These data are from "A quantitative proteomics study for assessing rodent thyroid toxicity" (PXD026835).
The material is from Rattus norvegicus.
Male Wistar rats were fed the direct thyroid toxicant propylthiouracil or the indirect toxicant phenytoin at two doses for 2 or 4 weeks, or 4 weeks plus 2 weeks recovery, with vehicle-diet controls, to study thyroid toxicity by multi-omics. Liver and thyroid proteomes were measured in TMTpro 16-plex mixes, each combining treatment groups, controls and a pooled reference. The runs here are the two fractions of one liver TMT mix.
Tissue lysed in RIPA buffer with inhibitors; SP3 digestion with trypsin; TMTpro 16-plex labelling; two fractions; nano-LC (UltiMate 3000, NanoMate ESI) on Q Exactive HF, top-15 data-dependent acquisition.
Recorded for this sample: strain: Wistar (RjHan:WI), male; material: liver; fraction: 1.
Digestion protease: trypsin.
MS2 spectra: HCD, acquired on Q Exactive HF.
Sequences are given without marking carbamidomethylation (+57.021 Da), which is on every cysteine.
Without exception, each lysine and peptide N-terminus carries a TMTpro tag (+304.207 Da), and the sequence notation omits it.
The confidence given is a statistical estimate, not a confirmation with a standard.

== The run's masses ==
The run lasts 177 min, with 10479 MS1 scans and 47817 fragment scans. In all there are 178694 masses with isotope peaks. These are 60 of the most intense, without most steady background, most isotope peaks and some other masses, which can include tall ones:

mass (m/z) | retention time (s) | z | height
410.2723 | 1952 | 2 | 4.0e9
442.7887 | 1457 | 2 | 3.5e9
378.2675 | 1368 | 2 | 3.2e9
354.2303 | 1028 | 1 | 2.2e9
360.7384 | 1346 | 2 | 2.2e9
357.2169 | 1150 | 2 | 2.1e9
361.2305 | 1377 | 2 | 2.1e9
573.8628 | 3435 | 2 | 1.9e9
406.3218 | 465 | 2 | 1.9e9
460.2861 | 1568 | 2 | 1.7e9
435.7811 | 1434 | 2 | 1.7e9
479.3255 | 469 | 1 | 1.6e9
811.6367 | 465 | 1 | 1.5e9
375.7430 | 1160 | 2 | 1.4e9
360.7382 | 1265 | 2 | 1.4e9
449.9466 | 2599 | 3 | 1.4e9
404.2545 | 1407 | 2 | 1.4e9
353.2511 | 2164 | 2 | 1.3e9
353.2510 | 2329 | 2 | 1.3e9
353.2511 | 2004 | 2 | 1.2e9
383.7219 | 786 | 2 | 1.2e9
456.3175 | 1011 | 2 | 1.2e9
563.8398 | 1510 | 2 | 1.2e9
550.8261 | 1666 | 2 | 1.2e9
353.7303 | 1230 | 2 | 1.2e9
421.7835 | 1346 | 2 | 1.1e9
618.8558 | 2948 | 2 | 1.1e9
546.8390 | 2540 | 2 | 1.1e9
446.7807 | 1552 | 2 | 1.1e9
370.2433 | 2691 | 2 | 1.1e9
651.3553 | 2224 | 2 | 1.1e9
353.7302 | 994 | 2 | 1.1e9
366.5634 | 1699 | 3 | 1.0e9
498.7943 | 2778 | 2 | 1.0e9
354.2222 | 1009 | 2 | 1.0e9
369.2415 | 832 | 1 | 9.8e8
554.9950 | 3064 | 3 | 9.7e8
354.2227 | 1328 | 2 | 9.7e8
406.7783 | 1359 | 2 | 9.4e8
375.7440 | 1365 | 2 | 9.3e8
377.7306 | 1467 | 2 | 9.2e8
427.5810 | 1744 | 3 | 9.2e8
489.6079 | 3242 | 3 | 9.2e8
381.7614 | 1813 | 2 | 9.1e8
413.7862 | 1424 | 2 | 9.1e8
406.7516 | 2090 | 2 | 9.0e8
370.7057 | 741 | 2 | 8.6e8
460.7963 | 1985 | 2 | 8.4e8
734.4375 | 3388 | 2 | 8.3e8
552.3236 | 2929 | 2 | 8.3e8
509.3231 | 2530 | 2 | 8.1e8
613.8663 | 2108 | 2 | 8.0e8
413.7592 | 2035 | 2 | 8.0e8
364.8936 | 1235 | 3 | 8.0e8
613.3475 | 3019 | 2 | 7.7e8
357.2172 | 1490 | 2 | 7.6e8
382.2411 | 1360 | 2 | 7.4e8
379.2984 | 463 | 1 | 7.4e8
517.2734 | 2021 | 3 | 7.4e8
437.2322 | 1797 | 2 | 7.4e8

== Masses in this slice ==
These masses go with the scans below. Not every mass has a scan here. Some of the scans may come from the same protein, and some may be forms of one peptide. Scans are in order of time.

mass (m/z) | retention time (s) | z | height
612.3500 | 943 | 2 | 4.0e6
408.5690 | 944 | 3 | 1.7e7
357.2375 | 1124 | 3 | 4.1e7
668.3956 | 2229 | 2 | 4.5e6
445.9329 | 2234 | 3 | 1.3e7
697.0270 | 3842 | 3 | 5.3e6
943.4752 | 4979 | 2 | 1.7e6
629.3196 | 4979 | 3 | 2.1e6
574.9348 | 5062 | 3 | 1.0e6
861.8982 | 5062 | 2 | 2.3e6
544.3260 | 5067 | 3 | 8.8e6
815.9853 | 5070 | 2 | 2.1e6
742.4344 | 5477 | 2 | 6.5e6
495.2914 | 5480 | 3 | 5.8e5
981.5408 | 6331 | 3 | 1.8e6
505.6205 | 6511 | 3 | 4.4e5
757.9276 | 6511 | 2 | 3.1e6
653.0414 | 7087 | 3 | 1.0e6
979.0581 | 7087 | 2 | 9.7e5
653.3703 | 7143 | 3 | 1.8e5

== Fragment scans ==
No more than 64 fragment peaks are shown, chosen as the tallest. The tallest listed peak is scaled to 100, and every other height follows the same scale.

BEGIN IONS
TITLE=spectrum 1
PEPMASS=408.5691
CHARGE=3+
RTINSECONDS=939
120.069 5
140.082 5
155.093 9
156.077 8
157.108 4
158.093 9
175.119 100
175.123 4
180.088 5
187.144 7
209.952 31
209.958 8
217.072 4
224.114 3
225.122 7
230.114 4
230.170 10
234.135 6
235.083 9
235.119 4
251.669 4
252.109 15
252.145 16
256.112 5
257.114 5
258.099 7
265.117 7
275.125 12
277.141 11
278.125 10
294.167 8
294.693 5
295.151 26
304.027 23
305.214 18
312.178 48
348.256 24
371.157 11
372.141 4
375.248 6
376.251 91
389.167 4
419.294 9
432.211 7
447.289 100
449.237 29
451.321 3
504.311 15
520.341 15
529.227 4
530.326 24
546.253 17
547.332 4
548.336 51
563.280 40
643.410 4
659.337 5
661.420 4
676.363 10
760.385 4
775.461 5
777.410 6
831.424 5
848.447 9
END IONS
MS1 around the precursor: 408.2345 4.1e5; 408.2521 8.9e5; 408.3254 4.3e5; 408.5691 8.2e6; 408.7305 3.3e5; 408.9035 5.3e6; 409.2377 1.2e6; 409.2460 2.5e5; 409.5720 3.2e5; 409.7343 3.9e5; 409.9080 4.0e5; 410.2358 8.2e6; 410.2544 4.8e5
Peptide: AATINHHR (prob. 0.99)
Matched peaks: 157.108 y1-H2O+, 158.093 y1-NH3+, 175.119 y1+, 224.114 internal-NH-CO, 225.122 y3++, 252.109 internal-NH, 275.125 internal-HH, 294.167 y2-H2O+, 295.151 y2-NH3+, 305.214 cleaved tag, 312.178 y2+, 348.256 a1+, 376.251 b1+, 389.167 internal-NHH, 419.294 a2+, 432.211 y3-NH3+, 447.289 b2+, 449.237 y3+, 520.341 a3+, 530.326 b3-H2O+, 546.253 y4-NH3+, 548.336 b3+, 563.280 y4+, 643.410 b4-H2O+, 659.337 y5-NH3+, 661.420 b4+, 676.363 y5+, 760.385 y6-NH3+, 775.461 b5+, 777.410 y6+, 831.424 y7-NH3+, 848.447 y7+

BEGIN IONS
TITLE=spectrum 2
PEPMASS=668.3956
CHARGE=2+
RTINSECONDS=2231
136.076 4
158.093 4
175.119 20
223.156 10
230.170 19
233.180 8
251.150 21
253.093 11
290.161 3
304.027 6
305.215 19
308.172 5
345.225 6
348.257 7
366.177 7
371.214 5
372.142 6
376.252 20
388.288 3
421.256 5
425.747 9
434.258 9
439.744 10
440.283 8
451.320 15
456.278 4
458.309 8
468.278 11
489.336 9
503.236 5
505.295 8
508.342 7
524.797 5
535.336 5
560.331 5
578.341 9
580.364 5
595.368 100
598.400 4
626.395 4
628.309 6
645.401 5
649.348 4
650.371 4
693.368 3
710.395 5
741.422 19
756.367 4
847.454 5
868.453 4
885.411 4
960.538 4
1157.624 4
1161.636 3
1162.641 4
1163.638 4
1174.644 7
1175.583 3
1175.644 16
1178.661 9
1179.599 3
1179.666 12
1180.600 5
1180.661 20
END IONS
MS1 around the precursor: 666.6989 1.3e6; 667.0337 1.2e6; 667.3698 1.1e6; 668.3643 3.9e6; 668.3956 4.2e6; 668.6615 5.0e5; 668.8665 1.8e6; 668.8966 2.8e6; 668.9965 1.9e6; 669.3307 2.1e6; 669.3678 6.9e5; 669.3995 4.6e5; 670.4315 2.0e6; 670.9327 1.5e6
Peptide: ALHDHLGLR (prob. 0.99)
Matched peaks: 158.093 y1-NH3+, 175.119 y1+, 223.156 internal-LH-CO, 251.150 internal-LH, 253.093 internal-HD, 305.215 cleaved tag, 308.172 internal-HLG, 345.225 y3+, 348.257 a1+, 366.177 internal-LHD, 371.214 b4++, 376.252 b1+, 421.256 internal-HLGL, 439.744 b5++, 458.309 y4+, 489.336 b2+, 503.236 internal-LHDH, 524.797 b7++, 578.341 y5-NH3+, 595.368 y5+, 598.400 a3+, 626.395 b3+, 693.368 y6-NH3+, 710.395 y6+, 741.422 b4+, 847.454 y7+, 960.538 y8+

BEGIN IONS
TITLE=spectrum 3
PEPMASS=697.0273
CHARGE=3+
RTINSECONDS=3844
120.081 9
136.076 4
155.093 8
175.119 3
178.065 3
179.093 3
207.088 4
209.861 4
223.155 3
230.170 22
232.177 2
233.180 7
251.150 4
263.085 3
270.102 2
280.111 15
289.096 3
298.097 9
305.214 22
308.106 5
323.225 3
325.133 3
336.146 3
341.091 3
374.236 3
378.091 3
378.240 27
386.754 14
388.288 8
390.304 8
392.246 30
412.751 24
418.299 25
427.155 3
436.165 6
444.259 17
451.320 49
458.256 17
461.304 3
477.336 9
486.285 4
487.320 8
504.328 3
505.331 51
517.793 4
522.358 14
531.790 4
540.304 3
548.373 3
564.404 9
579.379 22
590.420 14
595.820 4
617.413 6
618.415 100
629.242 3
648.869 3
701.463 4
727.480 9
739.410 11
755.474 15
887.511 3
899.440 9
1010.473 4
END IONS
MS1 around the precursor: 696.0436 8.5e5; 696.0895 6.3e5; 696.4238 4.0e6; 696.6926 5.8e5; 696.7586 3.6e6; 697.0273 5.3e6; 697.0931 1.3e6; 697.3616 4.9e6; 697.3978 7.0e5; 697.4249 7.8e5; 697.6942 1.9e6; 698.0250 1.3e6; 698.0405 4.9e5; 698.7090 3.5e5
Peptide: SLLHCFQCCGAK (prob. 0.99)
Matched peaks: 120.081 immonium F, 223.155 internal-LH-CO, 251.150 internal-LH, 270.102 internal-HC-CO, 280.111 internal-CF-CO, 289.096 internal-QC, 298.097 internal-HC, 305.214 cleaved tag, 308.106 internal-CF, 378.091 internal-CCG, 378.240 b4++, 392.246 b1+, 436.165 internal-CFQ, 451.320 y1+, 458.256 b5++, 477.336 a2+, 487.320 b2-H2O+, 505.331 b2+, 522.358 y2+, 531.790 b6++, 579.379 y3+, 590.420 a3+, 595.820 b7++, 618.415 b3+, 727.480 a4+, 739.410 y4+, 755.474 b4+, 899.440 y5+, 1010.473 y6-NH3+

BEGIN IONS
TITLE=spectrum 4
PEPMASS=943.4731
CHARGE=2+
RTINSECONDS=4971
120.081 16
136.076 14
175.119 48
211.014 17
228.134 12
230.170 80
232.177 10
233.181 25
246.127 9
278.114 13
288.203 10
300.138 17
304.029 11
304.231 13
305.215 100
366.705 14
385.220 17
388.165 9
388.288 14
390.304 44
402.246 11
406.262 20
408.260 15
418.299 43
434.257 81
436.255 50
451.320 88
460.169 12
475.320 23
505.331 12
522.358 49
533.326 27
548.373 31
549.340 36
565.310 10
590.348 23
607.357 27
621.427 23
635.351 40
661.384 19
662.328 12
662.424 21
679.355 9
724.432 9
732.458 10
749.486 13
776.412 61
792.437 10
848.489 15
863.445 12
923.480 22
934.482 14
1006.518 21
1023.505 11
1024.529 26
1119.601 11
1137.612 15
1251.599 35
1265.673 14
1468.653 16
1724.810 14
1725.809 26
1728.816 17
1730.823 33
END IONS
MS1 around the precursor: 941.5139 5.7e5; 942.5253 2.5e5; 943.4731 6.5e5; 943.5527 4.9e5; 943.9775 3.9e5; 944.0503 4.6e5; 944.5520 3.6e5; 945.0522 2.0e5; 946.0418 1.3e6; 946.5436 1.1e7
Peptide: LGCPMACLNYNIR (prob. 0.99)
Matched peaks: 136.076 immonium Y, 175.119 y1+, 288.203 y2+, 300.138 internal-PMA, 305.215 cleaved tag, 385.220 y3-NH3+, 388.165 internal-CLN, 390.304 a1+, 402.246 y3+, 418.299 b1+, 460.169 internal-CPMA, 475.320 b2+, 565.310 y4+, 607.357 a3+, 635.351 b3+, 662.328 y5-NH3+, 679.355 y5+, 792.437 y6+, 863.445 b5+, 934.482 b6+, 1023.505 y8+, 1251.599 y10+, 1468.653 y12+

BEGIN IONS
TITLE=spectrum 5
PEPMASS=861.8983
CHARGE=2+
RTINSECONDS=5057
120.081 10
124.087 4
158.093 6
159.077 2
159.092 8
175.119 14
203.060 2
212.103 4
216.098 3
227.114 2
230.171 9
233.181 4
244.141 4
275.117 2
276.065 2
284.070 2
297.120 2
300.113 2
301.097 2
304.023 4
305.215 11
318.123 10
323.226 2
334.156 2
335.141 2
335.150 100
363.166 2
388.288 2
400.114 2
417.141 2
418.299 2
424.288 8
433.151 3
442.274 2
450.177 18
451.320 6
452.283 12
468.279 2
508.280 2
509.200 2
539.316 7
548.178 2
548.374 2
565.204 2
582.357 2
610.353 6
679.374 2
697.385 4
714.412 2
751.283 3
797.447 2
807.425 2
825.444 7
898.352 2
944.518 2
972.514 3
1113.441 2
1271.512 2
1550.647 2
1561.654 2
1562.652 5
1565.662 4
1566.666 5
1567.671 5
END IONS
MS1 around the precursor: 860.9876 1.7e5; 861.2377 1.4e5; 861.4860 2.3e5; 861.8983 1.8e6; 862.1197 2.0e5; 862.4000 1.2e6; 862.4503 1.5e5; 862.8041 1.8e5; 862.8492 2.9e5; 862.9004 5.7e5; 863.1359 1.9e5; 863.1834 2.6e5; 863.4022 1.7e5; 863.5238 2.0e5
Peptide: FSASQFWDDCR (prob. 0.99)
Matched peaks: 120.081 immonium F, 158.093 y1-NH3+, 159.077 internal-SA, 159.092 immonium W, 175.119 y1+, 216.098 internal-SQ, 276.065 internal-DC, 305.215 cleaved tag, 318.123 y2-NH3+, 334.156 internal-FW, 335.150 y2+, 363.166 internal-SQF, 417.141 internal-WDD, 424.288 a1+, 433.151 y3-NH3+, 450.177 y3+, 452.283 b1+, 539.316 b2+, 548.178 y4-NH3+, 565.204 y4+, 582.357 a3+, 610.353 b3+, 679.374 b4-H2O+, 697.385 b4+, 751.283 y5+, 797.447 a5+, 825.444 b5+, 898.352 y6+, 944.518 a6+, 972.514 b6+, 1113.441 y8+, 1271.512 y10+

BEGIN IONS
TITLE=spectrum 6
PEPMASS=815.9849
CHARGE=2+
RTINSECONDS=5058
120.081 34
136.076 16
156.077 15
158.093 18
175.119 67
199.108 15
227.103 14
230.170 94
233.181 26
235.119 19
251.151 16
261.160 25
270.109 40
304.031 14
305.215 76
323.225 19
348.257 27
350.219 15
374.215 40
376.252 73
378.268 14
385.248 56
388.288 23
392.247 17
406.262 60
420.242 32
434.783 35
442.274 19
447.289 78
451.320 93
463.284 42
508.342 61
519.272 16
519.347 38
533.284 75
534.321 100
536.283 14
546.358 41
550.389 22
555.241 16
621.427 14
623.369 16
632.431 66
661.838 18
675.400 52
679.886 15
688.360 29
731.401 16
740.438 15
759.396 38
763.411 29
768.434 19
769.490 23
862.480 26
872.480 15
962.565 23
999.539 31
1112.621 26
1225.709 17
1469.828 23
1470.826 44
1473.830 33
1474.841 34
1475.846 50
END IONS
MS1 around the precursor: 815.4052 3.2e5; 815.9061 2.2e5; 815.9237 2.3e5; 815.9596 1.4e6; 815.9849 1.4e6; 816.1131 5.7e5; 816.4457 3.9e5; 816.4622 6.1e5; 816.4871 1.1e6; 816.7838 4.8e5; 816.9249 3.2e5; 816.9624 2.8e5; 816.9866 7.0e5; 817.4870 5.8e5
Peptide: TILHVFLEQAR (prob. 0.99)
Matched peaks: 120.081 immonium F, 158.093 y1-NH3+, 175.119 y1+, 305.215 cleaved tag, 350.219 internal-LHV, 374.215 y3+, 378.268 a1+, 406.262 b1+, 434.783 b5++, 519.347 b2+, 632.431 b3+, 763.411 y6+, 769.490 b4+, 862.480 y7+, 999.539 y8+, 1112.621 y9+, 1225.709 y10+

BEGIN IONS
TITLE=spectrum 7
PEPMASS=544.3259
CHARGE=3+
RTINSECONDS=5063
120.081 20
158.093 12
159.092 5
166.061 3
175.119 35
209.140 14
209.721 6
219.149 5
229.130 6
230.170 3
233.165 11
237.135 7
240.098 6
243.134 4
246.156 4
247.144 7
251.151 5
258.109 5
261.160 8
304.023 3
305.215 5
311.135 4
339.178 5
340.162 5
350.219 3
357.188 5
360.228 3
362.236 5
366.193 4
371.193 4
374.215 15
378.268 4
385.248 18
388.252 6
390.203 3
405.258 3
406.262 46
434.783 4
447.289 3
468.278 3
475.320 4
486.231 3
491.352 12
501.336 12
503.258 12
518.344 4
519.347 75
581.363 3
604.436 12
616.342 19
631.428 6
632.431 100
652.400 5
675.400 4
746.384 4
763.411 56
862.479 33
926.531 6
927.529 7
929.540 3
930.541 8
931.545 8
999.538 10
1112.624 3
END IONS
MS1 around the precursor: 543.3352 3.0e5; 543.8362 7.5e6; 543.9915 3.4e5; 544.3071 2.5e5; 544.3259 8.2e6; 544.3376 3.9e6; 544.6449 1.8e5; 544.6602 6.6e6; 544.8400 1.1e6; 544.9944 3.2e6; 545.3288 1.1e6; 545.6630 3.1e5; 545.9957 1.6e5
Same neutral mass as scan 6, in a different charge state and at about the same time. Shared peaks include scan 6's b3+, b5++, y1+, y3+, y6+, y7+, y8+ and y9+.
Peptide: TILHVFLEQAR (prob. 0.99)
Matched peaks: 120.081 immonium F, 158.093 y1-NH3+, 175.119 y1+, 209.140 internal-HV-CO, 219.149 internal-VF-CO, 229.130 y2-NH3+, 233.165 internal-FL-CO, 237.135 internal-HV, 240.098 internal-EQ-H2O, 243.134 internal-LE, 246.156 y2+, 247.144 internal-VF, 251.151 internal-LH, 258.109 internal-EQ, 261.160 internal-FL, 305.215 cleaved tag, 350.219 internal-LHV, 357.188 y3-NH3+, 360.228 internal-VFL, 371.193 internal-LEQ, 374.215 y3+, 378.268 a1+, 385.248 b4++, 390.203 internal-FLE, 406.262 b1+, 434.783 b5++, 486.231 y4-NH3+, 491.352 a2+, 501.336 b2-H2O+, 503.258 y4+, 519.347 b2+, 604.436 a3+, 616.342 y5+, 632.431 b3+, 746.384 y6-NH3+, 763.411 y6+, 862.479 y7+, 999.538 y8+, 1112.624 y9+

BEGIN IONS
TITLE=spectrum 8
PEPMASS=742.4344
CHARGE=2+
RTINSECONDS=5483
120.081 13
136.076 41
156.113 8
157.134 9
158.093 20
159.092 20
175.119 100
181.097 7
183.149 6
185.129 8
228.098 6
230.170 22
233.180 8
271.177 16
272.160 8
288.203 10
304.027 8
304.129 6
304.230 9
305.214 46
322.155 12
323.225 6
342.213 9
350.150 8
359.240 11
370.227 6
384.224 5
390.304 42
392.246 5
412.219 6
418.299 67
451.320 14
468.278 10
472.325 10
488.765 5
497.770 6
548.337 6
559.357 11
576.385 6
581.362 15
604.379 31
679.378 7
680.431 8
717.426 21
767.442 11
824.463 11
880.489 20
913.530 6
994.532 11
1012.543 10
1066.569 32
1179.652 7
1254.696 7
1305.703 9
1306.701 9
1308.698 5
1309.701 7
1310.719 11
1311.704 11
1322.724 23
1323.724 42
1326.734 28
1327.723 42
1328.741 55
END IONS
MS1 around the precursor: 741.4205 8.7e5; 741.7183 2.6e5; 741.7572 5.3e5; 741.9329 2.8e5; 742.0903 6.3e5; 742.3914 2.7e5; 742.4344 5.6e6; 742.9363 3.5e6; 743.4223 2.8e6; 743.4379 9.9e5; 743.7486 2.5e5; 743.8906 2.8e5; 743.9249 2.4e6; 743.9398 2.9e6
Peptide: LWYGTSLALR (prob. 0.99)
Matched peaks: 136.076 immonium Y, 157.134 internal-LA-CO, 158.093 y1-NH3+, 159.092 immonium W, 175.119 y1+, 185.129 internal-LA, 271.177 y2-NH3+, 272.160 internal-SLA, 288.203 y2+, 305.214 cleaved tag, 322.155 internal-WY-CO, 342.213 y3-NH3+, 350.150 internal-WY, 359.240 y3+, 390.304 a1+, 418.299 b1+, 472.325 y4+, 559.357 y5+, 576.385 a2+, 604.379 b2+, 717.426 y7+, 767.442 b3+, 824.463 b4+, 880.489 y8+, 994.532 b6-H2O+, 1012.543 b6+, 1066.569 y9+

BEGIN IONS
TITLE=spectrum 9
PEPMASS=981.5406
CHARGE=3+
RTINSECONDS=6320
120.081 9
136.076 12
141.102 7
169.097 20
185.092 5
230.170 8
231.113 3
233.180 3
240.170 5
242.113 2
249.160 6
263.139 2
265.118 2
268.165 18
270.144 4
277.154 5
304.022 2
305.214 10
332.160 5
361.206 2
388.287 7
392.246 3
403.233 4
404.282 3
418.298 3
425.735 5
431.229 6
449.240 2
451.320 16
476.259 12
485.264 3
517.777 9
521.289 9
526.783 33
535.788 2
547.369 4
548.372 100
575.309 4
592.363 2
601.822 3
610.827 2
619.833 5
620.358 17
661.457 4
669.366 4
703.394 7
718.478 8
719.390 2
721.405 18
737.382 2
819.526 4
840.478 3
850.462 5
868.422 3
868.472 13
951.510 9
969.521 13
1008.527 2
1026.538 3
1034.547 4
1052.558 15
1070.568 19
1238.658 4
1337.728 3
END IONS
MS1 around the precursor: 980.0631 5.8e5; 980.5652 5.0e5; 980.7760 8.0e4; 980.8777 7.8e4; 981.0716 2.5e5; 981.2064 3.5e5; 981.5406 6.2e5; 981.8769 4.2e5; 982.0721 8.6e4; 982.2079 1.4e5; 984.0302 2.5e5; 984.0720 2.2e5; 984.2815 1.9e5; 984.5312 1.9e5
Peptide: SEVTFTTPAVYIYTSGTTGLPK selected as M+1 (prob. 0.99)
Matched peaks: 120.081 immonium F, 136.076 immonium Y, 141.102 internal-PA-CO, 169.097 internal-PA, 249.160 internal-YI-CO, 263.139 internal-VY, 265.118 internal-YT, 268.165 internal-PAV, 270.144 internal-TPA, 277.154 internal-YI, 305.214 cleaved tag, 392.246 b1+, 431.229 internal-PAVY, 449.240 internal-VTFT, 451.320 y1+, 521.289 b2+, 548.372 y2+, 592.363 a3+, 620.358 b3+, 661.457 y3+, 703.394 b4-H2O+, 718.478 y4+, 721.405 b4+, 819.526 y5+, 840.478 a5+, 850.462 b5-H2O+, 868.472 b5+, 951.510 b6-H2O+, 969.521 b6+, 1052.558 b7-H2O+, 1070.568 b7+, 1238.658 b9+, 1337.728 b10+

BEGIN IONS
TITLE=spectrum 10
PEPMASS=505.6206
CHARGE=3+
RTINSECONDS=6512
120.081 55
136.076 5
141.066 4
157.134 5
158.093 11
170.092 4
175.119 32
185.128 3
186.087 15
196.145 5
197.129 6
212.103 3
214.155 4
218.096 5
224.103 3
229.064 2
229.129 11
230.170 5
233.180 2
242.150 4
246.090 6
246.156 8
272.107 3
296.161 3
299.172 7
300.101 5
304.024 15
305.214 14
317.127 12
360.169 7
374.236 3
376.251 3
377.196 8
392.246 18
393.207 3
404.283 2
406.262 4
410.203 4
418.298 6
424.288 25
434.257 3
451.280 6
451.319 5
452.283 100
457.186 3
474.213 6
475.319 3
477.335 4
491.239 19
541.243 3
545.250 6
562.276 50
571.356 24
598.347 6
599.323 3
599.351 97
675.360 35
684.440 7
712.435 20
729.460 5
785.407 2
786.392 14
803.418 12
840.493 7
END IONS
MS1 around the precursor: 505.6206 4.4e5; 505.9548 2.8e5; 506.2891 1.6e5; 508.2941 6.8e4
Peptide: FFLQLANMAR (prob. 0.99)
Matched peaks: 120.081 immonium F, 157.134 internal-LA-CO, 158.093 y1-NH3+, 175.119 y1+, 185.128 internal-LA, 186.087 internal-AN, 214.155 internal-LQ-CO, 218.096 internal-NM-CO, 229.129 y2-NH3+, 242.150 internal-LQ, 246.090 internal-NM, 246.156 y2+, 299.172 internal-LAN, 305.214 cleaved tag, 317.127 internal-ANM, 360.169 y3-NH3+, 377.196 y3+, 424.288 a1+, 452.283 b1+, 474.213 y4-NH3+, 491.239 y4+, 545.250 y5-NH3+, 562.276 y5+, 571.356 a2+, 599.351 b2+, 675.360 y6+, 684.440 a3+, 712.435 b3+, 786.392 y7-NH3+, 803.418 y7+, 840.493 b4+

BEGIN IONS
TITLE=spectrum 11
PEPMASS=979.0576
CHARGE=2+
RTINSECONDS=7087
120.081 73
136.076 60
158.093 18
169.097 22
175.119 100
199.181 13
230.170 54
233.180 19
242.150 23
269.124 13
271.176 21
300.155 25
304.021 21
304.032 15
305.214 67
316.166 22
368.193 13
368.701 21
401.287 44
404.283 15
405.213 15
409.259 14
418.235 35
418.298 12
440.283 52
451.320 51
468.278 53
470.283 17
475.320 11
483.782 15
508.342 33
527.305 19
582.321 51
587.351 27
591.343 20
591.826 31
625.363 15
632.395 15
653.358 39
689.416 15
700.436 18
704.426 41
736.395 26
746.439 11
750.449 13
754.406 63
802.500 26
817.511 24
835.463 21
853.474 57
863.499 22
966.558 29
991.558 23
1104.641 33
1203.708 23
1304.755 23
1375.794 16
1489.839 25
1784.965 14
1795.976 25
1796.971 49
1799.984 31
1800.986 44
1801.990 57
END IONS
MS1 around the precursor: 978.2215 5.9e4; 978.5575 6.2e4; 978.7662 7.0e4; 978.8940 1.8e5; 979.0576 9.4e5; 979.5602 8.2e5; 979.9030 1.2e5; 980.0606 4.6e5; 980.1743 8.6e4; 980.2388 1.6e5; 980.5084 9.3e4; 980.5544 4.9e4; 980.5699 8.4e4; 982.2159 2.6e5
Peptide: YNATVIQYIGELLR (prob. 0.99)
Matched peaks: 136.076 immonium Y, 158.093 y1-NH3+, 175.119 y1+, 242.150 internal-IQ, 271.176 y2-NH3+, 300.155 internal-IGE, 305.214 cleaved tag, 401.287 y3+, 405.213 internal-IQY, 440.283 a1+, 468.278 b1+, 582.321 b2+, 587.351 y5+, 625.363 a3+, 653.358 b3+, 700.436 y6+, 736.395 b4-H2O+, 754.406 b4+, 835.463 b5-H2O+, 853.474 b5+, 863.499 y7+, 966.558 b6+, 991.558 y8+, 1104.641 y9+, 1203.708 y10+, 1304.755 y11+, 1375.794 y12+, 1489.839 y13+

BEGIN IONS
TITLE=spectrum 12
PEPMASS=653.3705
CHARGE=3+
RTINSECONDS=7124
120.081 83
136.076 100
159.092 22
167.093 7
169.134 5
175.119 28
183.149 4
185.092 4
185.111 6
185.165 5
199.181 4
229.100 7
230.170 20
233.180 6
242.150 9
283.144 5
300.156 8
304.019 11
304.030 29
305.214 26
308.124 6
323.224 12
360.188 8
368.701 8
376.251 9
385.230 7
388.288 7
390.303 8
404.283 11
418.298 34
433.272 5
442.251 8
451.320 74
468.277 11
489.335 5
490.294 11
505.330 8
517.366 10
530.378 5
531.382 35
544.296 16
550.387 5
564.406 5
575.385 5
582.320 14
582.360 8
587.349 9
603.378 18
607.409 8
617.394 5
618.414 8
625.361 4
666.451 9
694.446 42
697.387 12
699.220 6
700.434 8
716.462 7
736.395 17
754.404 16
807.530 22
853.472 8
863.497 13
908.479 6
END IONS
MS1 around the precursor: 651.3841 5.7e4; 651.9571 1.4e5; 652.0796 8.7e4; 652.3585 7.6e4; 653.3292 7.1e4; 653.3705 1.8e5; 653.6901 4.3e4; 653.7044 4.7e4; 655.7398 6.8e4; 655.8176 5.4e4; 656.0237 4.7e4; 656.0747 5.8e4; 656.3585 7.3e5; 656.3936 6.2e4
Compared with scan 11, the neutral mass is about 0.99 Da heavier. Shared peaks include scan 11's b1+, b2+, b4+, b5+, y1+, y5+, y6+ and y7+.
Peptide: YNATVIQ[Deamidated]YIGELLR (prob. 0.80); or YNATVIQYIGELLR selected as M+1 (prob. 0.10)
Matched peaks (top candidate): 136.076 immonium Y, 175.119 y1+, 300.156 internal-IGE, 305.214 cleaved tag, 468.277 b1+, 582.320 b2+, 587.349 y5+, 625.361 a3+, 700.434 y6+, 736.395 b4-H2O+, 754.404 b4+, 853.472 b5+, 863.497 y7+

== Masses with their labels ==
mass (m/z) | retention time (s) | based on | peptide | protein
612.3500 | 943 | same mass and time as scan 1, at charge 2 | AATINHHR | Slc27a2
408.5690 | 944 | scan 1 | AATINHHR | Slc27a2
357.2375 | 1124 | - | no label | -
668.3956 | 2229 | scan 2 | ALHDHLGLR | Slc27a2
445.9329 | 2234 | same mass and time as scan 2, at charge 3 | ALHDHLGLR | Slc27a2
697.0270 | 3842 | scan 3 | SLLHCFQCCGAK | Slc27a2
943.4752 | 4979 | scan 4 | LGCPMACLNYNIR | Slc27a2
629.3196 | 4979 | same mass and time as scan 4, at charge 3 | LGCPMACLNYNIR | Slc27a2
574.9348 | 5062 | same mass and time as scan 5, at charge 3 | FSASQFWDDCR | Slc27a2
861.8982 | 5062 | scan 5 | FSASQFWDDCR | Slc27a2
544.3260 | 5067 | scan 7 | TILHVFLEQAR | Slc27a2
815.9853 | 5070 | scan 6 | TILHVFLEQAR | Slc27a2
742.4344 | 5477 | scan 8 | LWYGTSLALR | Slc27a2
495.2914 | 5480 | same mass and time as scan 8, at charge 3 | LWYGTSLALR | Slc27a2
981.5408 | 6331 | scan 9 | SEVTFTTPAVYIYTSGTTGLPK selected as M+1 | Slc27a2
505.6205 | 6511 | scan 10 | FFLQLANMAR | Slc27a2
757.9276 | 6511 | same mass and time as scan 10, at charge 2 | FFLQLANMAR | Slc27a2
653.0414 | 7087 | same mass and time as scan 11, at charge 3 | YNATVIQYIGELLR | Slc27a2
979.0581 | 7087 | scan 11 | YNATVIQYIGELLR | Slc27a2
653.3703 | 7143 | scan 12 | YNATVIQ[Deamidated]YIGELLR (uncertain) | Slc27a2

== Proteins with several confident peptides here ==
- Scans 1, 2, 3, 4, 5, 6, 7, 8, 9, 10, 11 and 12: 10 peptides of Long-chain fatty acid transport protein 2 (Slc27a2, P97524). These scans cover residues 32-41, 54-64, 94-102, 127-139, 142-153, 212-251, 292-302 and 304-317 of its 620 residues.